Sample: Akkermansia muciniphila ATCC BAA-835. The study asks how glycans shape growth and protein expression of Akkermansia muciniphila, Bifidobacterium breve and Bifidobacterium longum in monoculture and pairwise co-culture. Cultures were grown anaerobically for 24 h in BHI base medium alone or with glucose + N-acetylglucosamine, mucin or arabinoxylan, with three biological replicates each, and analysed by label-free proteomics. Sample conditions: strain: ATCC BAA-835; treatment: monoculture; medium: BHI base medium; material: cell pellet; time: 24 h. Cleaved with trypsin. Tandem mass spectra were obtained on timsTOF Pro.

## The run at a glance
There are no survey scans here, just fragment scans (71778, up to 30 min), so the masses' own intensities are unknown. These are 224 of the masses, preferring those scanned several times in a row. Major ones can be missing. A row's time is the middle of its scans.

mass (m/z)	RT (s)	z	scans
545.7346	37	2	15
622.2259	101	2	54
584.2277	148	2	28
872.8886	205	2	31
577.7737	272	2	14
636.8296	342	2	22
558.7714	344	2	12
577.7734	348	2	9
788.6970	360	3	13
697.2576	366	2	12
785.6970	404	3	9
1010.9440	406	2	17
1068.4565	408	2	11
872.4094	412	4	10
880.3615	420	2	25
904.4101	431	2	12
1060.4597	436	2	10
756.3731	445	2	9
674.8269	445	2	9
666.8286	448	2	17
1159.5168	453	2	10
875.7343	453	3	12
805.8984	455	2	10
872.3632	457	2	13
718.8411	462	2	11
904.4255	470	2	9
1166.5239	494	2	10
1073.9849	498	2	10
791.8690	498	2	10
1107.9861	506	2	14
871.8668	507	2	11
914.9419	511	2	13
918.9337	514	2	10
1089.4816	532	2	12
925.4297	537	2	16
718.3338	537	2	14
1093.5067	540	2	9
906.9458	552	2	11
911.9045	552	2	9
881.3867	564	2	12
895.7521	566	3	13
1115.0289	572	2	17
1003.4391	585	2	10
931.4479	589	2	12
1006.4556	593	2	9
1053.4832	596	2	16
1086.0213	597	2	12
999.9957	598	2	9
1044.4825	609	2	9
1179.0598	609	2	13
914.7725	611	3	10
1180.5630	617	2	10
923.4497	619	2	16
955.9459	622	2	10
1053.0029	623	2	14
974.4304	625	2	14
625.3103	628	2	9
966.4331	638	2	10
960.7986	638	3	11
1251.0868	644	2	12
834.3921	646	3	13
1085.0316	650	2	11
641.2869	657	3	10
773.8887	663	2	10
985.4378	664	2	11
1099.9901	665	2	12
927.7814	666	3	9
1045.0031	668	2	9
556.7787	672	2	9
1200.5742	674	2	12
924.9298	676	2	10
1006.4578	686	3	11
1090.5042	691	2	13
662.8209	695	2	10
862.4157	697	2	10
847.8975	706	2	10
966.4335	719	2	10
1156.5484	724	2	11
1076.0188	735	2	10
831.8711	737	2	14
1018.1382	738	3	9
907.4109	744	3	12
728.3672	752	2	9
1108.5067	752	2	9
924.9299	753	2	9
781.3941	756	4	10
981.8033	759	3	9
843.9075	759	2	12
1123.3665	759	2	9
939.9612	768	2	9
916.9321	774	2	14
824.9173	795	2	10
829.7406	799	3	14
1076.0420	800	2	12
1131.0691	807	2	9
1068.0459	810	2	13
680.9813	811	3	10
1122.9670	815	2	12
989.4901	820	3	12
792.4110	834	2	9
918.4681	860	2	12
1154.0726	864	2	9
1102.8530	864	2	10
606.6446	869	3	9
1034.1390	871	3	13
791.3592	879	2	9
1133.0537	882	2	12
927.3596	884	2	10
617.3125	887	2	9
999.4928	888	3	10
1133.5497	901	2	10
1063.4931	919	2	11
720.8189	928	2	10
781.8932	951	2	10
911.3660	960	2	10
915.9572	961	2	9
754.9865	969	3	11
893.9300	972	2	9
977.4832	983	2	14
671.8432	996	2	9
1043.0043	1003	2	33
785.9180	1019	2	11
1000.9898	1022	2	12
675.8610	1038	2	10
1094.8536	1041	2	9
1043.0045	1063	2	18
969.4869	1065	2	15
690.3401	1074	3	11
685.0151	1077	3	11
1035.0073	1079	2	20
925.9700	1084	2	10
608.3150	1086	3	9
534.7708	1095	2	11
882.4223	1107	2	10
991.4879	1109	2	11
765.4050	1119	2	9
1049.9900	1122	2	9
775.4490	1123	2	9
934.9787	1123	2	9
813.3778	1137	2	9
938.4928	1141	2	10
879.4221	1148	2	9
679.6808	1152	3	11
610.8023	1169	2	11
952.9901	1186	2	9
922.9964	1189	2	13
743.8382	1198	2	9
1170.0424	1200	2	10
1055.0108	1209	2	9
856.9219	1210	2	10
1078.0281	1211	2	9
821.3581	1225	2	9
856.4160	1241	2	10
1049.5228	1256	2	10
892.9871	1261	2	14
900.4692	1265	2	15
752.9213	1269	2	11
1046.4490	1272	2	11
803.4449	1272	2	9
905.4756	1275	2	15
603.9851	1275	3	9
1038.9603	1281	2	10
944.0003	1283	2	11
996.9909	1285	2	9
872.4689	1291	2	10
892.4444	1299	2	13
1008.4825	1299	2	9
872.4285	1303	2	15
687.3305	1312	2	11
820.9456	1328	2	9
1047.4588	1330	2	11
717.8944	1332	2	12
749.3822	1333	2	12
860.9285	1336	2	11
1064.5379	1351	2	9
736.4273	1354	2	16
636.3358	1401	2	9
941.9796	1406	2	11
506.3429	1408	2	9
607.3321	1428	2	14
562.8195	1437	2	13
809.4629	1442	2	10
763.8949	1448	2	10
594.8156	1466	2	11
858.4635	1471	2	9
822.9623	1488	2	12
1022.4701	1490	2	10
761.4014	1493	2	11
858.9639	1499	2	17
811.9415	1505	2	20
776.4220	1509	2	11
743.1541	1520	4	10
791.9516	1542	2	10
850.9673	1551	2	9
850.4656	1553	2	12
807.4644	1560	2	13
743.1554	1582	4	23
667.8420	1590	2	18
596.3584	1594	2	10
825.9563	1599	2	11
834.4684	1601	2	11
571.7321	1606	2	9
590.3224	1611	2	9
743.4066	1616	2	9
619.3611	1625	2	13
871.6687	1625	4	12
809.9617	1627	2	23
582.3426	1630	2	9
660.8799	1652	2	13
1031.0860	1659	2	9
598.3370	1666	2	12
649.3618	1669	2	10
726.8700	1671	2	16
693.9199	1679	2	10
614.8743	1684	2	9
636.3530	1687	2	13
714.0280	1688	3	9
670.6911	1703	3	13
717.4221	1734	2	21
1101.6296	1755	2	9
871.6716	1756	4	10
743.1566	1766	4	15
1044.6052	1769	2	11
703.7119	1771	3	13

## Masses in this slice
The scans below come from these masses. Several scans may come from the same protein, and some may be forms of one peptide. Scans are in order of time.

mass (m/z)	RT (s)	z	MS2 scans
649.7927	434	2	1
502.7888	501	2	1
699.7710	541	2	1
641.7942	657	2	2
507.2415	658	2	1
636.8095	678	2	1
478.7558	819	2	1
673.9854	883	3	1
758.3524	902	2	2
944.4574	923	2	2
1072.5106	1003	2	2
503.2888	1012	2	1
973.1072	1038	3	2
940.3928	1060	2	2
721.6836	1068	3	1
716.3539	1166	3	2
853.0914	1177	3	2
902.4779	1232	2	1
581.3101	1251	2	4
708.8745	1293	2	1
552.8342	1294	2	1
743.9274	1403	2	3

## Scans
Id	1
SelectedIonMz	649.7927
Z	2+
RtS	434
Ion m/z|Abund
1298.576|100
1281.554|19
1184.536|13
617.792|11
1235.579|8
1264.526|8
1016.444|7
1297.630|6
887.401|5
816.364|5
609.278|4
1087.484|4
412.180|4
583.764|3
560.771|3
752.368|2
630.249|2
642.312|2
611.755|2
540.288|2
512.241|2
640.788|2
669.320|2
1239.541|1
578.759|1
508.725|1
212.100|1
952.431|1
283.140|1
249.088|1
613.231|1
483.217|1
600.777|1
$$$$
Best match: NPAEAM[Oxidation]EHIDR
Posterior probability: 0.99
From: AMP nucleosidase (CXT95_04270, A0AAX0WN74)
Explained peaks: {"212.100": "b2+", "283.140": "b3+", "412.180": "b4+", "483.217": "b5+", "508.725": "y8++", "540.288": "y4+", "583.764": "y10-H2O++", "613.231": "b6-NH3+", "617.792": "prec-CH4SO++", "630.249": "b6+", "640.788": "prec-H2O++", "669.320": "y5+", "752.368": "y6-CH4SO+", "816.364": "y6+", "887.401": "y7+", "1016.444": "y8+", "1087.484": "y9+", "1184.536": "y10+", "1298.576": "prec+"}

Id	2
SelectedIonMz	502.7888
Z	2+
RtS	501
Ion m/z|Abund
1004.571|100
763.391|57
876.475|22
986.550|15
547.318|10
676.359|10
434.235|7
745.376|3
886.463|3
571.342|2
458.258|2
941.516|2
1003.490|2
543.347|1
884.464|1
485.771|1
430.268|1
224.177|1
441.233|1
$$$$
Best match: KLSEIASTR
Posterior probability: 0.99
From: AMP nucleosidase (CXT95_04270, A0AAX0WN74)
Explained peaks: {"224.177": "b2-H2O+", "434.235": "y4+", "441.233": "b4-NH3+", "458.258": "b4+", "543.347": "a5+", "547.318": "y5+", "571.342": "b5+", "676.359": "y6+", "745.376": "y7-H2O+", "763.391": "y7+", "876.475": "y8+", "1004.571": "prec+"}

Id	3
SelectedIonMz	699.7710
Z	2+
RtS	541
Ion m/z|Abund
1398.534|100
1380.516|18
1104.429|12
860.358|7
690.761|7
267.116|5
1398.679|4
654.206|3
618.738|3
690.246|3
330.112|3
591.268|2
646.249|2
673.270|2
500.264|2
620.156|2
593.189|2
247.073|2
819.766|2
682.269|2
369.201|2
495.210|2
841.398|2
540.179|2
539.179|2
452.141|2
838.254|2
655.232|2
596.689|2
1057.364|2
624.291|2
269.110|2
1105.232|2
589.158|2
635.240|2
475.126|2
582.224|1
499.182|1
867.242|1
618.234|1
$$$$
Best match: YMDEDNDFHGR
Posterior probability: 0.99
From: Helicase domain protein (Amuc_1519, B2ULF3)
Explained peaks: {"267.116": "a2+", "369.201": "y3+", "495.210": "y8++", "539.179": "b4+", "618.234": "y10++", "654.206": "b5+", "690.761": "prec-H2O++", "860.358": "y7+", "1104.429": "y9+", "1398.534": "prec+"}

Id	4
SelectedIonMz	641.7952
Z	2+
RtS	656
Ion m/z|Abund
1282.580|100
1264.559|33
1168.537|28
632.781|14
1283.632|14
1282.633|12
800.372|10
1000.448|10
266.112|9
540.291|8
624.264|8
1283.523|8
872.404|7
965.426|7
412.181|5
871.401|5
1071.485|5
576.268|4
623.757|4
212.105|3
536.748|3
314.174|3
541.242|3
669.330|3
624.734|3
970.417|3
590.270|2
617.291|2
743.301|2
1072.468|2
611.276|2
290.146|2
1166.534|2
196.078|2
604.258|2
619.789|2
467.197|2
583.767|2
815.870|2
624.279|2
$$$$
Relative to scan 1, this peptide measures about 15.99 Da lighter. Shared peaks include scan 1's b2+, b4+, y4+ and y5+. Shifted by that mass: that scan's y6+ to 800.372, y7+ to 871.401, y8+ to 1000.448, y9+ to 1071.485, y10+ to 1168.537.
Best match: NPAEAMEHIDR
Posterior probability: 0.99
From: AMP nucleosidase (CXT95_04270, A0AAX0WN74)
Explained peaks: {"212.105": "b2+", "266.112": "b3-NH3+", "290.146": "y2+", "412.181": "b4+", "540.291": "y4+", "576.268": "y10-NH3++", "632.781": "prec-H2O++", "669.330": "y5+", "743.301": "b7+", "800.372": "y6+", "871.401": "y7+", "1000.448": "y8+", "1071.485": "y9+", "1168.537": "y10+", "1282.580": "prec+"}

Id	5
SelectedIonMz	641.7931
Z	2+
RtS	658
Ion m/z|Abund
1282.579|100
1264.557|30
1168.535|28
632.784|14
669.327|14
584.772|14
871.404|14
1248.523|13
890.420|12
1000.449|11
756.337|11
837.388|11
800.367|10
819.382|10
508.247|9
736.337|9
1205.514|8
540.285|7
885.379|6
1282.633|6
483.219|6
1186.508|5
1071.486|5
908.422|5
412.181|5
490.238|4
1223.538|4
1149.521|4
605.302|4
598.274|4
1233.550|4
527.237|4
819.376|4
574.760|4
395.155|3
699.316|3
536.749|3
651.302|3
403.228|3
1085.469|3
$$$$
The same precursor as scan 4 and at about the same time. The peaks in common include that scan's b4+, y4+, y5+, y6+, y7+, y8+, y9+ and y10+.
Best match: NPAEAMEHIDR
Posterior probability: 0.99
From: AMP nucleosidase (CXT95_04270, A0AAX0WN74)
Explained peaks: {"395.155": "b4-NH3+", "403.228": "y3+", "412.181": "b4+", "483.219": "b5+", "527.237": "y9-H2O++", "540.285": "y4+", "584.772": "y10++", "632.784": "prec-H2O++", "669.327": "y5+", "800.367": "y6+", "871.404": "y7+", "1000.449": "y8+", "1071.486": "y9+", "1168.535": "y10+", "1282.579": "prec+"}
Further peaks fit a co-eluting peptide: HPVSSPMTAEEGTAFHHS (3+, m/z 641.29): b5+ 508.247, y5+ 598.274, b6+ 605.302, y6+ 699.316, b7+ 736.337, y7+ 756.337, b8+ 837.388, y8+ 885.379, b9+ 908.422, y11+ 1186.508

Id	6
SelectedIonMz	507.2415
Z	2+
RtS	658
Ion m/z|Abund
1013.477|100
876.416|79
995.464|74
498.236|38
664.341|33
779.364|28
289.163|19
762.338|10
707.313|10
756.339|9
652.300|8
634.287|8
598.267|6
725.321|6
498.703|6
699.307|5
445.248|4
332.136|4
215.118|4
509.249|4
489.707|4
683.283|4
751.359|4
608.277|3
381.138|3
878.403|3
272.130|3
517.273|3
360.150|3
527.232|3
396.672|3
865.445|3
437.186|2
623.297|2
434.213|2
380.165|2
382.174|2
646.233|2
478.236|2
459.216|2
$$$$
Best match: HPDFLDNR
Posterior probability: 0.99
From: AMP nucleosidase (CXT95_04270, A0AAX0WN74)
Explained peaks: {"289.163": "y2+", "332.136": "b3-H2O+", "498.236": "prec-H2O++", "517.273": "y4+", "664.341": "y5+", "707.313": "b6-H2O+", "725.321": "b6+", "762.338": "y6-NH3+", "779.364": "y6+", "876.416": "y7+", "1013.477": "prec+"}

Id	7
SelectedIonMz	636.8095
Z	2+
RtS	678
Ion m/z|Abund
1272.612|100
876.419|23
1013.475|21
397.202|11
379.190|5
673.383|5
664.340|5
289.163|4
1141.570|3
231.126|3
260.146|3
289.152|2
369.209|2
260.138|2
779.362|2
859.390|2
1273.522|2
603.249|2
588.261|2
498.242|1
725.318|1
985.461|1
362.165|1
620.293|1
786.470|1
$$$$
Compared with scan 6, the neutral mass is about 259.14 Da heavier. Recurring here: scan 6's y2+, y5+, y6+ and y7+.
Best match: MKHPDFLDNR
Posterior probability: 0.99
From: AMP nucleosidase (CXT95_04270, A0AAX0WN74)
Explained peaks: {"260.146": "b2+", "289.163": "y2+", "369.209": "a3+", "379.190": "b3-H2O+", "397.202": "b3+", "498.242": "y8-H2O++", "588.261": "int(PDFLD)", "664.340": "y5+", "779.362": "y6+", "859.390": "y7-NH3+", "876.419": "y7+", "1013.475": "y8+", "1141.570": "y9+", "1272.612": "prec+"}

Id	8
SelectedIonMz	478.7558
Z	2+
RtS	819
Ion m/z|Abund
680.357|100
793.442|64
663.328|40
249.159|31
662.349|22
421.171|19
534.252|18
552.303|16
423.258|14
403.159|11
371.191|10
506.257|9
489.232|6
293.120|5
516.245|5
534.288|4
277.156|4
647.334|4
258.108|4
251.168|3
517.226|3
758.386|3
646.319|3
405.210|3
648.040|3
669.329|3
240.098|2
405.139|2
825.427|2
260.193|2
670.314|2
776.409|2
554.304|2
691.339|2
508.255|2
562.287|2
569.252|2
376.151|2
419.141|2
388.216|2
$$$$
Best match: YLQEYIK
Posterior probability: 0.99
From: AMP nucleosidase (CXT95_04270, A0AAX0WN74)
Explained peaks: {"240.098": "int(QE-H2O)", "249.159": "a2+", "258.108": "int(QE)", "260.193": "y2+", "277.156": "b2+", "371.191": "int(LQE)", "388.216": "y6-H2O++", "403.159": "int(QEY-H2O)", "405.210": "b3+", "421.171": "int(QEY)", "423.258": "y3+", "506.257": "a4+", "516.245": "b4-H2O+", "517.226": "b4-NH3+", "534.252": "b4+", "534.288": "y4-H2O+", "552.303": "y4+", "662.349": "y5-H2O+", "663.328": "y5-NH3+", "680.357": "y5+", "776.409": "y6-NH3+", "793.442": "y6+"}

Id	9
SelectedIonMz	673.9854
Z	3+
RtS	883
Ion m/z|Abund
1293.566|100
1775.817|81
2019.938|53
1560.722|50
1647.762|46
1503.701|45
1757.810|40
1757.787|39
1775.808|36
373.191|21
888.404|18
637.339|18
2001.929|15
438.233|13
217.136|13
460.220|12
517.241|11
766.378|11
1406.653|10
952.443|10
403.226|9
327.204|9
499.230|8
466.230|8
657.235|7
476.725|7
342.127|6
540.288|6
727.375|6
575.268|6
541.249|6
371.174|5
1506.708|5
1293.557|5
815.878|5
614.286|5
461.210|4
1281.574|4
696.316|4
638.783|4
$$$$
Best match: MIQSGPLPDEADEPHLDR
Posterior probability: 0.99
From: AMP nucleosidase (CXT95_04270, A0AAX0WN74)
Explained peaks: {"217.136": "a2+", "342.127": "int(PDE)", "373.191": "b3+", "403.226": "y3+", "460.220": "b4+", "476.725": "y8++", "499.230": "b5-H2O+", "517.241": "b5+", "540.288": "y4+", "541.249": "y9++", "614.286": "b6+", "637.339": "y5+", "638.783": "y11-NH3++", "657.235": "int(PDEADE)", "727.375": "b7+", "766.378": "y6+", "815.878": "y15-NH3++", "888.404": "y16++", "952.443": "y8+", "1293.566": "y11+", "1406.653": "y12+", "1503.701": "y13+", "1560.722": "y14+", "1647.762": "y15+", "1757.810": "y16-H2O+", "1775.817": "y16+", "2019.938": "prec+"}

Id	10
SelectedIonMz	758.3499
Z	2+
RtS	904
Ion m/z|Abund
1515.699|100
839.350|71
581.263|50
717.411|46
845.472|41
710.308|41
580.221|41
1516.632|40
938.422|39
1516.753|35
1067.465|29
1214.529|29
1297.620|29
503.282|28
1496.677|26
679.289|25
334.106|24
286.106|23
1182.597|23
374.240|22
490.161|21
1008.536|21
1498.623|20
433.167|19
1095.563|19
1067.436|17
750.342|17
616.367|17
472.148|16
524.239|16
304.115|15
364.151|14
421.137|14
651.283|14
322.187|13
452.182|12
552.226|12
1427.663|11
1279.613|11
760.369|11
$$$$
Best match: SMDSSYQTLEGAVK
Posterior probability: 0.99
From: a variant or close relative of AMP nucleosidase (CXT95_04270, A0AAX0WN74)
Explained peaks: {"334.106": "b3+", "374.240": "y4+", "421.137": "b4+", "490.161": "b5-H2O+", "503.282": "y5+", "616.367": "y6+", "717.411": "y7+", "845.472": "y8+", "1008.536": "y9+", "1095.563": "y10+", "1182.597": "y11+", "1279.613": "y12-H2O+", "1297.620": "y12+", "1515.699": "prec+"}
Further peaks fit a co-eluting peptide: DTSFEVEEGSDFR (2+, m/z 759.32): b3+ 304.115, y2+ 322.187, b5+ 580.221, y5+ 581.263, b6+ 679.289, y6+ 710.308, y7+ 839.350, y8+ 938.422, y9+ 1067.465, y10+ 1214.529

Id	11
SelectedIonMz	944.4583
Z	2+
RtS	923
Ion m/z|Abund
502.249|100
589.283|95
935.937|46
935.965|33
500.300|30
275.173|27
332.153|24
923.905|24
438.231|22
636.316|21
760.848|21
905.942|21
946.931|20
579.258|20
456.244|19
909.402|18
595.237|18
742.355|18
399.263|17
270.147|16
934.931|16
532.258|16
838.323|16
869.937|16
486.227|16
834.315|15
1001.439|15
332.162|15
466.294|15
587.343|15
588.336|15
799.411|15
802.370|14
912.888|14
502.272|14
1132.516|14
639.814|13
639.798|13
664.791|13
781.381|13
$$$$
Best match: VSVLTSTGDDNPISPEEK
Posterior probability: 0.90
From: Helicase domain protein (Amuc_1519, B2ULF3)
Explained peaks: {"399.263": "b4+", "500.300": "b5+", "502.249": "y4+", "587.343": "b6+", "589.283": "y5+", "799.411": "y7+", "935.937": "prec-NH3++"}

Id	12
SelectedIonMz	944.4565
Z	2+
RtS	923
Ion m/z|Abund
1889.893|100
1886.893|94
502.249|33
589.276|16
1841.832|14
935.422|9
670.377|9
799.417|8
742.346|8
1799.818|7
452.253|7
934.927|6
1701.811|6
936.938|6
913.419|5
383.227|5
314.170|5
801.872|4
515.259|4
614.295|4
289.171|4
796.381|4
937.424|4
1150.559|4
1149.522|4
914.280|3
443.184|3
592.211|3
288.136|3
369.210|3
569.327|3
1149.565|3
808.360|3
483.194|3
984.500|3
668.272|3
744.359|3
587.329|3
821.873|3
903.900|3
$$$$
Same precursor as scan 11 and at about the same time. Shared peaks include scan 11's b6+, y4+, y5+ and y7+.
Best match: VSVLTSTGDDNPISPEEK
Posterior probability: 0.90
From: Helicase domain protein (Amuc_1519, B2ULF3)
Explained peaks: {"502.249": "y4+", "569.327": "b6-H2O+", "587.329": "b6+", "589.276": "y5+", "670.377": "b7-H2O+", "799.417": "y7+", "801.872": "y15++", "1701.811": "y16+"}

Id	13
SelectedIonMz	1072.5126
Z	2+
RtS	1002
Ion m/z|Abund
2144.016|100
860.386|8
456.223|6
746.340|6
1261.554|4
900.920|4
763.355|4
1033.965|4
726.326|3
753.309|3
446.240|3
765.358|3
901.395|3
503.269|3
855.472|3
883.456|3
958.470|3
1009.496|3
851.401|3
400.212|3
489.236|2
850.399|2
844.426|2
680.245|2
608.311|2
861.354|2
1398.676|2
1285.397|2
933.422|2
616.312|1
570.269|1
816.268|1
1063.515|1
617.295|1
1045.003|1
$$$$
Best match: MVITGGGPGIMQAANEGAGEQR
Posterior probability: 0.90
From: AMP nucleosidase (CXT95_04270, A0AAX0WN74)
Explained peaks: {"489.236": "y4+", "616.312": "b7+", "617.295": "y6+", "746.340": "y7+", "850.399": "y18++", "855.472": "a10+", "860.386": "y8+", "883.456": "b10+", "900.920": "y19++", "1063.515": "prec-H2O++", "1261.554": "y12+", "1398.676": "b15+", "2144.016": "prec+"}

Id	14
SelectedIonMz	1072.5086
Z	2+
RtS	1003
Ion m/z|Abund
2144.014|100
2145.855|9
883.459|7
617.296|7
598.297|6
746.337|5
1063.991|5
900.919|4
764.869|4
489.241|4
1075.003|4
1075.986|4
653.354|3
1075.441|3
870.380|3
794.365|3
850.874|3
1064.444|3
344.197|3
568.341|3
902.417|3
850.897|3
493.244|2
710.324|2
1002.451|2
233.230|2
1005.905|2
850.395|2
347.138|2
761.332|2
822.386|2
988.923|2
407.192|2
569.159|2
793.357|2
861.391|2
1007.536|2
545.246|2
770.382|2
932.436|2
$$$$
Same precursor as scan 13 and at about the same time. Recurring here: scan 13's b10+, y4+, y6+, y7+, y18++ and y19++.
Best match: MVITGGGPGIMQAANEGAGEQR
Posterior probability: 0.90
From: AMP nucleosidase (CXT95_04270, A0AAX0WN74)
Explained peaks: {"344.197": "b3+", "489.241": "y4+", "598.297": "b7-H2O+", "617.296": "y6+", "746.337": "y7+", "764.869": "y15++", "770.382": "b9+", "793.357": "y16++", "850.395": "y18++", "850.897": "y18++ M+1", "883.459": "b10+", "900.919": "y19++", "1002.451": "y10+", "1063.991": "prec-NH3++", "2144.014": "prec+"}

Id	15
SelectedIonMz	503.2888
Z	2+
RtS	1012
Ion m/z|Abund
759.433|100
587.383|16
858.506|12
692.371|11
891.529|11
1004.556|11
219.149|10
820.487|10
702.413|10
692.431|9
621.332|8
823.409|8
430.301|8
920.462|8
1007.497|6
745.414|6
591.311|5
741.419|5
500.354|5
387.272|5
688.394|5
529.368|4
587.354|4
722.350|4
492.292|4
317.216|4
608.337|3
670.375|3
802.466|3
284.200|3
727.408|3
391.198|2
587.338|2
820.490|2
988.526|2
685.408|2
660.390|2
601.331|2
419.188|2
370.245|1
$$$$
Best match: FVGDSIVIR
Posterior probability: 0.99
From: AMP nucleosidase (CXT95_04270, A0AAX0WN74)
Explained peaks: {"219.149": "a2+", "370.245": "y3-NH3+", "387.272": "y3+", "391.198": "a4+", "419.188": "b4+", "500.354": "y4+", "587.383": "y5+", "702.413": "y6+", "741.419": "y7-H2O+", "759.433": "y7+", "858.506": "y8+"}
Further peaks fit a co-eluting peptide: SPMAEGLFR (2+, m/z 504.25): y4+ 492.292, y5+ 621.332, y6+ 692.371, y7+ 823.409, y8+ 920.462

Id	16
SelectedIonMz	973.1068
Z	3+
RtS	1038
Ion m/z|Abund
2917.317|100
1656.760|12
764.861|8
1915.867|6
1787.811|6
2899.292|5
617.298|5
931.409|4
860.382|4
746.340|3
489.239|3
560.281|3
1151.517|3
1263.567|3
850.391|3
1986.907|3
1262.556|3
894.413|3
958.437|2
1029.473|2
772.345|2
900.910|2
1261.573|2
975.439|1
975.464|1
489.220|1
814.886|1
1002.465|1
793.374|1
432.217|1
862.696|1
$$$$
Against scan 13, the neutral mass is about 773.29 Da heavier. The peaks in common include that scan's y4+, y6+, y7+, y8+, y12+, y18++ and y19++. Moved by the same mass: scan 13's b10+ to 1656.760 (b17+ here).
Best match: EASEHGYMVITGGGPGIMQAANEGAGEQR
Posterior probability: 0.99
From: AMP nucleosidase (CXT95_04270, A0AAX0WN74)
Explained peaks: {"432.217": "y3+", "489.239": "y4+", "560.281": "y5+", "617.298": "y6+", "746.340": "y7+", "764.861": "y15++", "772.345": "b16++", "793.374": "y16++", "850.391": "y18++", "860.382": "y8+", "894.413": "b18++", "900.910": "y19++", "931.409": "y9+", "958.437": "b19++", "1002.465": "y10+", "1029.473": "b21++", "1261.573": "y12+", "1656.760": "b17+", "1787.811": "b18+", "1915.867": "b19+", "1986.907": "b20+", "2917.317": "prec+"}

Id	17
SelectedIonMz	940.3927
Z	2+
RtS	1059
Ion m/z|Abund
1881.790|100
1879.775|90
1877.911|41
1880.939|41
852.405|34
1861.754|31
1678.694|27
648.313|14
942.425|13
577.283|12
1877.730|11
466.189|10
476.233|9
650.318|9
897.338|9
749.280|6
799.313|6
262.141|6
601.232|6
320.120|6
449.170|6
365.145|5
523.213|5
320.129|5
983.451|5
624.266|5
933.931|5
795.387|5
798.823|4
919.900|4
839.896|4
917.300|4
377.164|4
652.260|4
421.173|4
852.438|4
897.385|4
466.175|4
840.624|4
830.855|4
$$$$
Best match: SNYTGENMMGFATVDDK
Posterior probability: 0.99
From: Helicase domain protein (Amuc_1519, B2ULF3)
Explained peaks: {"262.141": "y2+", "365.145": "b3+", "377.164": "y3+", "449.170": "b4-NH3+", "466.189": "b4+", "476.233": "y4+", "523.213": "b5+", "577.283": "y5+", "648.313": "y6+", "652.260": "b6+", "749.280": "b7-NH3+", "795.387": "y7+", "830.855": "y15-H2O++", "852.405": "y8+", "897.338": "b8+", "983.451": "y9+", "1678.694": "y15+", "1879.775": "prec+"}

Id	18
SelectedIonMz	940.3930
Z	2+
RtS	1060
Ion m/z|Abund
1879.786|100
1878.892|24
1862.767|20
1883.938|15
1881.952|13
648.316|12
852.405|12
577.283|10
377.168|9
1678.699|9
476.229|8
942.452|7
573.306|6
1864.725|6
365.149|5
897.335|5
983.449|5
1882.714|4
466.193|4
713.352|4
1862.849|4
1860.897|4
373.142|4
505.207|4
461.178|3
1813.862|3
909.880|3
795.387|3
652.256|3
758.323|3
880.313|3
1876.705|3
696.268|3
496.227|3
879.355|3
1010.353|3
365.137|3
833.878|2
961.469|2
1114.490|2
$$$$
Same precursor as scan 17 and at about the same time. Shared peaks include scan 17's y3+, y4+, y5+, y6+, y7+, y8+, y9+ and y15+.
Best match: SNYTGENMMGFATVDDK
Posterior probability: 0.99
From: Helicase domain protein (Amuc_1519, B2ULF3)
Explained peaks: {"365.149": "b3+", "377.168": "y3+", "466.193": "b4+", "476.229": "y4+", "505.207": "b5-H2O+", "577.283": "y5+", "648.316": "y6+", "652.256": "b6+", "758.323": "y14++", "795.387": "y7+", "852.405": "y8+", "880.313": "b8-NH3+", "897.335": "b8+", "983.449": "y9+", "1010.353": "b9-H2O+", "1114.490": "y10+", "1678.699": "y15+", "1879.786": "prec+"}

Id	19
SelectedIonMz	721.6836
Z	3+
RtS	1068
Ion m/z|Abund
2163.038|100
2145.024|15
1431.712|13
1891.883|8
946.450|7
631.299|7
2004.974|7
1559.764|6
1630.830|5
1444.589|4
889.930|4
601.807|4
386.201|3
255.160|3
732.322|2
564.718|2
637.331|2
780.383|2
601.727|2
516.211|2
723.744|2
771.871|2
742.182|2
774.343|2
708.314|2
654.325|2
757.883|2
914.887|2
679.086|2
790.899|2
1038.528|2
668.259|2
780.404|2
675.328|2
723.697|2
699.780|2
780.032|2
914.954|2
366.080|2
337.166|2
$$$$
Best match: TGINM[Oxidation]AQSAASDHDFTVLIR
Posterior probability: 0.90
From: AMP nucleosidase (CXT95_04270, A0AAX0WN74)
Explained peaks: {"386.201": "b4+", "516.211": "b5-NH3+", "601.807": "y10++", "631.299": "y17+++", "637.331": "y11++", "699.780": "b14-NH3++", "732.322": "b7+", "771.871": "y14-NH3++", "780.404": "y14++", "946.450": "y17++", "1431.712": "y13+", "1559.764": "y14+", "1630.830": "y15+", "1891.883": "y17+", "2004.974": "y18+", "2163.038": "prec+"}

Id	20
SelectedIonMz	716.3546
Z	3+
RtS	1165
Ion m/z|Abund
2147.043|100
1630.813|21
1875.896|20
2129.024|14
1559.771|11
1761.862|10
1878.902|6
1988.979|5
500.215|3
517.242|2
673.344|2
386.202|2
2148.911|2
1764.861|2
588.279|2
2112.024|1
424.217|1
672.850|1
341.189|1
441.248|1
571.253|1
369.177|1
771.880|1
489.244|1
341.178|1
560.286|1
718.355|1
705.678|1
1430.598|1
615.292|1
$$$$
Against scan 19, this peptide measures about 15.99 Da lighter. Recurring here: scan 19's b4+, y14+ and y15+. Shifted by that mass: scan 19's y17+ to 1875.896, y18+ to 1988.979.
Best match: TGINMAQSAASDHDFTVLIR
Posterior probability: 0.90
From: AMP nucleosidase (CXT95_04270, A0AAX0WN74)
Explained peaks: {"369.177": "b4-NH3+", "386.202": "b4+", "489.244": "a5+", "500.215": "b5-NH3+", "517.242": "b5+", "560.286": "a6+", "571.253": "b6-NH3+", "588.279": "b6+", "672.850": "y12++", "771.880": "y14-NH3++", "1559.771": "y14+", "1630.813": "y15+", "1761.862": "y16+", "1875.896": "y17+", "1988.979": "y18+", "2147.043": "prec+"}

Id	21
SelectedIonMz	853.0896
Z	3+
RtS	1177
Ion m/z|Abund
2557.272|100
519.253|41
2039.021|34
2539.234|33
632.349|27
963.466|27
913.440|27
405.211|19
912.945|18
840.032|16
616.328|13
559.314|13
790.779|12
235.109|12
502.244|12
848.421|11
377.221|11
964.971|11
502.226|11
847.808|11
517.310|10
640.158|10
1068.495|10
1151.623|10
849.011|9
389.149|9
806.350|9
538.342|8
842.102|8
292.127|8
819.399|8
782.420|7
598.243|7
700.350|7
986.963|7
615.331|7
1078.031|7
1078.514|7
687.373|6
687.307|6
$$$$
Best match: SFGLNITLPYEQTSNHVVAHSDK
Posterior probability: 0.90
From: AMP nucleosidase (CXT95_04270, A0AAX0WN74)
Explained peaks: {"235.109": "b2+", "292.127": "b3+", "405.211": "b4+", "502.226": "b5-NH3+", "519.253": "b5+", "632.349": "b6+", "912.945": "y16++", "913.440": "y16++ M+1", "963.466": "y17++", "2039.021": "y18+", "2557.272": "prec+"}

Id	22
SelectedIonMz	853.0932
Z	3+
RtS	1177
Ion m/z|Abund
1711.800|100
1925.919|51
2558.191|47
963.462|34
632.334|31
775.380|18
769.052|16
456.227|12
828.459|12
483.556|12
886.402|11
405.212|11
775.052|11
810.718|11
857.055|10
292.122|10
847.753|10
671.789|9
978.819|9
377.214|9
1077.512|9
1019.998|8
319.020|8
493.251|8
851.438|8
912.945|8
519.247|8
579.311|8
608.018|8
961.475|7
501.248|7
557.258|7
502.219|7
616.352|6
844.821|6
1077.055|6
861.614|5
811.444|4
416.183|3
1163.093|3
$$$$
Same precursor as scan 21 and at about the same time. Recurring here: scan 21's b3+, b4+, b5+, b6+, y16++ and y17++.
Best match: SFGLNITLPYEQTSNHVVAHSDK
Posterior probability: 0.90
From: AMP nucleosidase (CXT95_04270, A0AAX0WN74)
Explained peaks: {"292.122": "b3+", "377.214": "a4+", "405.212": "b4+", "501.248": "b5-H2O+", "502.219": "b5-NH3+", "519.247": "b5+", "557.258": "y5+", "632.334": "b6+", "775.052": "y21+++", "775.380": "y21+++ M+1", "828.459": "b8-H2O+", "912.945": "y16++", "963.462": "y17++", "1019.998": "y18++", "1077.055": "y19++", "1711.800": "y15+", "1925.919": "y17+"}

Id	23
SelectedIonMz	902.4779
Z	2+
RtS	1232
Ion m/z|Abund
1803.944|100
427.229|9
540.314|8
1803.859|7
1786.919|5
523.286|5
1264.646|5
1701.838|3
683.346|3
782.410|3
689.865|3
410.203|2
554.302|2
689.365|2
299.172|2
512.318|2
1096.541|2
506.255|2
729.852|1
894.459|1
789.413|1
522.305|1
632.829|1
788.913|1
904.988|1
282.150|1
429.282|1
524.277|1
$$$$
Best match: LNAQLPAQWVEHLER
Posterior probability: 0.99
From: AMP nucleosidase (CXT95_04270, A0AAX0WN74)
Explained peaks: {"282.150": "b3-NH3+", "299.172": "b3+", "410.203": "b4-NH3+", "427.229": "b4+", "512.318": "a5+", "522.305": "b5-H2O+", "523.286": "b5-NH3+", "540.314": "b5+", "554.302": "y4+", "632.829": "y10++", "683.346": "y5+", "689.365": "y11++", "689.865": "y11++ M+1", "782.410": "y6+", "788.913": "y13++", "789.413": "y13++ M+1", "1096.541": "y8+", "1264.646": "y10+", "1803.944": "prec+"}

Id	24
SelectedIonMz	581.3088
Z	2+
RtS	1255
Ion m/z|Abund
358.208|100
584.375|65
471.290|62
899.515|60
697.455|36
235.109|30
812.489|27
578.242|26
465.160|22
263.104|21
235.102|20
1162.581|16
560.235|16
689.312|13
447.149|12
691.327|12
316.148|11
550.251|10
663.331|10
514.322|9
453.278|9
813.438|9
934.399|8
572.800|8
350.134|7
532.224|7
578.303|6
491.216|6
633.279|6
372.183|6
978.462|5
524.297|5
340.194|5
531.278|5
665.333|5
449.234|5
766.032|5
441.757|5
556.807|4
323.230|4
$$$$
Best match: DFSDLILPGGK
Posterior probability: 0.99
From: AMP nucleosidase (CXT95_04270, A0AAX0WN74)
Explained peaks: {"235.109": "a2+", "263.104": "b2+", "316.148": "int(SDL)", "340.194": "y4-H2O+", "350.134": "b3+", "358.208": "y4+", "447.149": "b4-H2O+", "465.160": "b4+", "471.290": "y5+", "550.251": "a5+", "560.235": "b5-H2O+", "572.800": "prec-NH3++", "578.242": "b5+", "584.375": "y6+", "663.331": "a6+", "691.327": "b6+", "697.455": "y7+", "812.489": "y8+", "899.515": "y9+"}

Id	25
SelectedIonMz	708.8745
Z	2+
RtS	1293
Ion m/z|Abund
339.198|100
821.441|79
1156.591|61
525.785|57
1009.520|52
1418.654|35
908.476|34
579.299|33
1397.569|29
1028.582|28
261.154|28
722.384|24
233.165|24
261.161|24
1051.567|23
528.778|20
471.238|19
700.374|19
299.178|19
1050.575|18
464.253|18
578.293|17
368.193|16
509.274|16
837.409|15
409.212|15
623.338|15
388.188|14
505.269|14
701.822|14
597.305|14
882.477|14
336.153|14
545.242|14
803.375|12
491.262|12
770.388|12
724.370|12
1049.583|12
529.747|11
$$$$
Best match: FIFTSPTFVTEK
Posterior probability: 0.90
From: Helicase domain protein (Amuc_1519, B2ULF3)
Explained peaks: {"233.165": "a2+", "261.161": "b2+", "491.262": "b4-H2O+", "505.269": "y9++", "509.274": "b4+", "578.293": "b5-H2O+", "623.338": "y5+", "700.374": "prec-NH3++", "821.441": "y7+", "908.476": "y8+", "1009.520": "y9+", "1156.591": "y10+"}

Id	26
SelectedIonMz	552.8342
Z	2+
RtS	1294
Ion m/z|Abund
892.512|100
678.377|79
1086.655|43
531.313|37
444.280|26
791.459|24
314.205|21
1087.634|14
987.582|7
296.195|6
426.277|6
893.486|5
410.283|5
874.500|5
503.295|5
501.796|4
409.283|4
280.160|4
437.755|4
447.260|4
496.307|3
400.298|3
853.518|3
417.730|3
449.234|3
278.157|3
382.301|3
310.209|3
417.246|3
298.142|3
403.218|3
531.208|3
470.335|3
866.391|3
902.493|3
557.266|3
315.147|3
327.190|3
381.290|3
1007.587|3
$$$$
Best match: VLTLFSPISK
Posterior probability: 0.99
From: Helicase domain protein (Amuc_1519, B2ULF3)
Explained peaks: {"296.195": "b3-H2O+", "314.205": "b3+", "409.283": "b4-H2O+", "426.277": "y4-H2O+", "437.755": "y8-H2O++", "444.280": "y4+", "449.234": "int(TLFS)", "503.295": "y9++", "531.313": "y5+", "678.377": "y6+", "791.459": "y7+", "853.518": "b8-H2O+", "874.500": "y8-H2O+", "892.512": "y8+", "987.582": "y9-H2O+"}

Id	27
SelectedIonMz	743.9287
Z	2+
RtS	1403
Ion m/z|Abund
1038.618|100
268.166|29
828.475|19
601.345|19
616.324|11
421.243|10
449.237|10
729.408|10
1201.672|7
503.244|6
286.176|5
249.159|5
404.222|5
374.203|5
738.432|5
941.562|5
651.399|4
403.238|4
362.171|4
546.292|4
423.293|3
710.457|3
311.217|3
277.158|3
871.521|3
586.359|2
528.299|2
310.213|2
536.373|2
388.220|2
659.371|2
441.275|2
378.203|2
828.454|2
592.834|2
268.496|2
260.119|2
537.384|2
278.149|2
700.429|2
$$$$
Best match: ATIYPIVLLDSPGK
Posterior probability: 0.99
From: AMP nucleosidase (CXT95_04270, A0AAX0WN74)
Explained peaks: {"268.166": "b3-H2O+", "286.176": "b3+", "310.213": "int(PIV)", "374.203": "int(IYP)", "388.220": "y4+", "421.243": "a4+", "423.293": "int(PIVL)", "449.237": "b4+", "503.244": "y5+", "546.292": "b5+", "592.834": "y11-NH3++", "601.345": "y11++", "616.324": "y6+", "651.399": "int(PIVLLD)", "659.371": "b6+", "729.408": "y7+", "828.475": "y8+", "871.521": "b8+", "941.562": "y9+", "1038.618": "y10+", "1201.672": "y11+"}

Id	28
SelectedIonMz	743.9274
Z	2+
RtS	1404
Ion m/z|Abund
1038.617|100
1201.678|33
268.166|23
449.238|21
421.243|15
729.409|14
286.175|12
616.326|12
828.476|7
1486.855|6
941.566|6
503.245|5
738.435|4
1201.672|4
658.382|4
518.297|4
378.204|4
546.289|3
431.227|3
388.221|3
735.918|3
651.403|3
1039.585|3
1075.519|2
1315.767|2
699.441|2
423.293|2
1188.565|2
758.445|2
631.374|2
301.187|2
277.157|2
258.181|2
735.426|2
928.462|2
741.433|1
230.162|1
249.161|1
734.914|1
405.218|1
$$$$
The same precursor as scan 27 and at about the same time. The peaks in common include that scan's y4+, y5+, y6+, y7+, y8+, y9+, y10+ and y11+.
Best match: ATIYPIVLLDSPGK
Posterior probability: 0.99
From: AMP nucleosidase (CXT95_04270, A0AAX0WN74)
Explained peaks: {"258.181": "a3+", "268.166": "b3-H2O+", "286.175": "b3+", "301.187": "y3+", "378.204": "int(TIY)", "388.221": "y4+", "421.243": "a4+", "423.293": "int(PIVL)", "431.227": "b4-H2O+", "449.238": "b4+", "503.245": "y5+", "518.297": "a5+", "546.289": "b5+", "616.326": "y6+", "651.403": "int(PIVLLD)", "729.409": "y7+", "734.914": "prec-H2O++", "735.426": "prec-NH3++", "758.445": "b7+", "828.476": "y8+", "941.566": "y9+", "1038.617": "y10+", "1201.678": "y11+", "1486.855": "prec+"}

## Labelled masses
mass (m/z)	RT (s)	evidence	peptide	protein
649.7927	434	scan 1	NPAEAM[Oxidation]EHIDR	AMP nucleosidase (A0AAX0WN74)
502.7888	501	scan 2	KLSEIASTR	AMP nucleosidase (A0AAX0WN74)
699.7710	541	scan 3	YMDEDNDFHGR	Helicase domain protein (B2ULF3)
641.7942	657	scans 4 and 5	NPAEAMEHIDR	AMP nucleosidase (A0AAX0WN74)
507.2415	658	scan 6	HPDFLDNR	AMP nucleosidase (A0AAX0WN74)
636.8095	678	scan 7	MKHPDFLDNR	AMP nucleosidase (A0AAX0WN74)
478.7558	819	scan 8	YLQEYIK	AMP nucleosidase (A0AAX0WN74)
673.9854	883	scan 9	MIQSGPLPDEADEPHLDR	AMP nucleosidase (A0AAX0WN74)
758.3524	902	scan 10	SMDSSYQTLEGAVK	a variant or close relative of AMP nucleosidase (A0AAX0WN74)
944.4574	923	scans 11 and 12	VSVLTSTGDDNPISPEEK	Helicase domain protein (B2ULF3)
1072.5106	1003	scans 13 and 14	MVITGGGPGIMQAANEGAGEQR	AMP nucleosidase (A0AAX0WN74)
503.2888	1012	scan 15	FVGDSIVIR	AMP nucleosidase (A0AAX0WN74)
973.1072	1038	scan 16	EASEHGYMVITGGGPGIMQAANEGAGEQR	AMP nucleosidase (A0AAX0WN74)
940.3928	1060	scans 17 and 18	SNYTGENMMGFATVDDK	Helicase domain protein (B2ULF3)
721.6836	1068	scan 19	TGINM[Oxidation]AQSAASDHDFTVLIR	AMP nucleosidase (A0AAX0WN74)
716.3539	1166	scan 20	TGINMAQSAASDHDFTVLIR	AMP nucleosidase (A0AAX0WN74)
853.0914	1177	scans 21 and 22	SFGLNITLPYEQTSNHVVAHSDK	AMP nucleosidase (A0AAX0WN74)
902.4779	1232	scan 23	LNAQLPAQWVEHLER	AMP nucleosidase (A0AAX0WN74)
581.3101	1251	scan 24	DFSDLILPGGK	AMP nucleosidase (A0AAX0WN74)
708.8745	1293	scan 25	FIFTSPTFVTEK	Helicase domain protein (B2ULF3)
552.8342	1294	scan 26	VLTLFSPISK	Helicase domain protein (B2ULF3)
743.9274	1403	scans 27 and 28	ATIYPIVLLDSPGK	AMP nucleosidase (A0AAX0WN74)

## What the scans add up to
- Scans 1, 2, 4, 5, 6, 7, 8, 9, 10, 13, 14, 15, 16, 19, 20, 21, 22, 23, 24, 27 and 28: 15 peptides of AMP nucleosidase (CXT95_04270, A0AAX0WN74) or of its close relatives.
- Scans 3, 11, 12, 17, 18, 25 and 26: 5 peptides of Helicase domain protein (Amuc_1519, B2ULF3). These scans cover residues 52-63, 116-132, 551-561, 761-770 and 860-877 of its 1078 residues.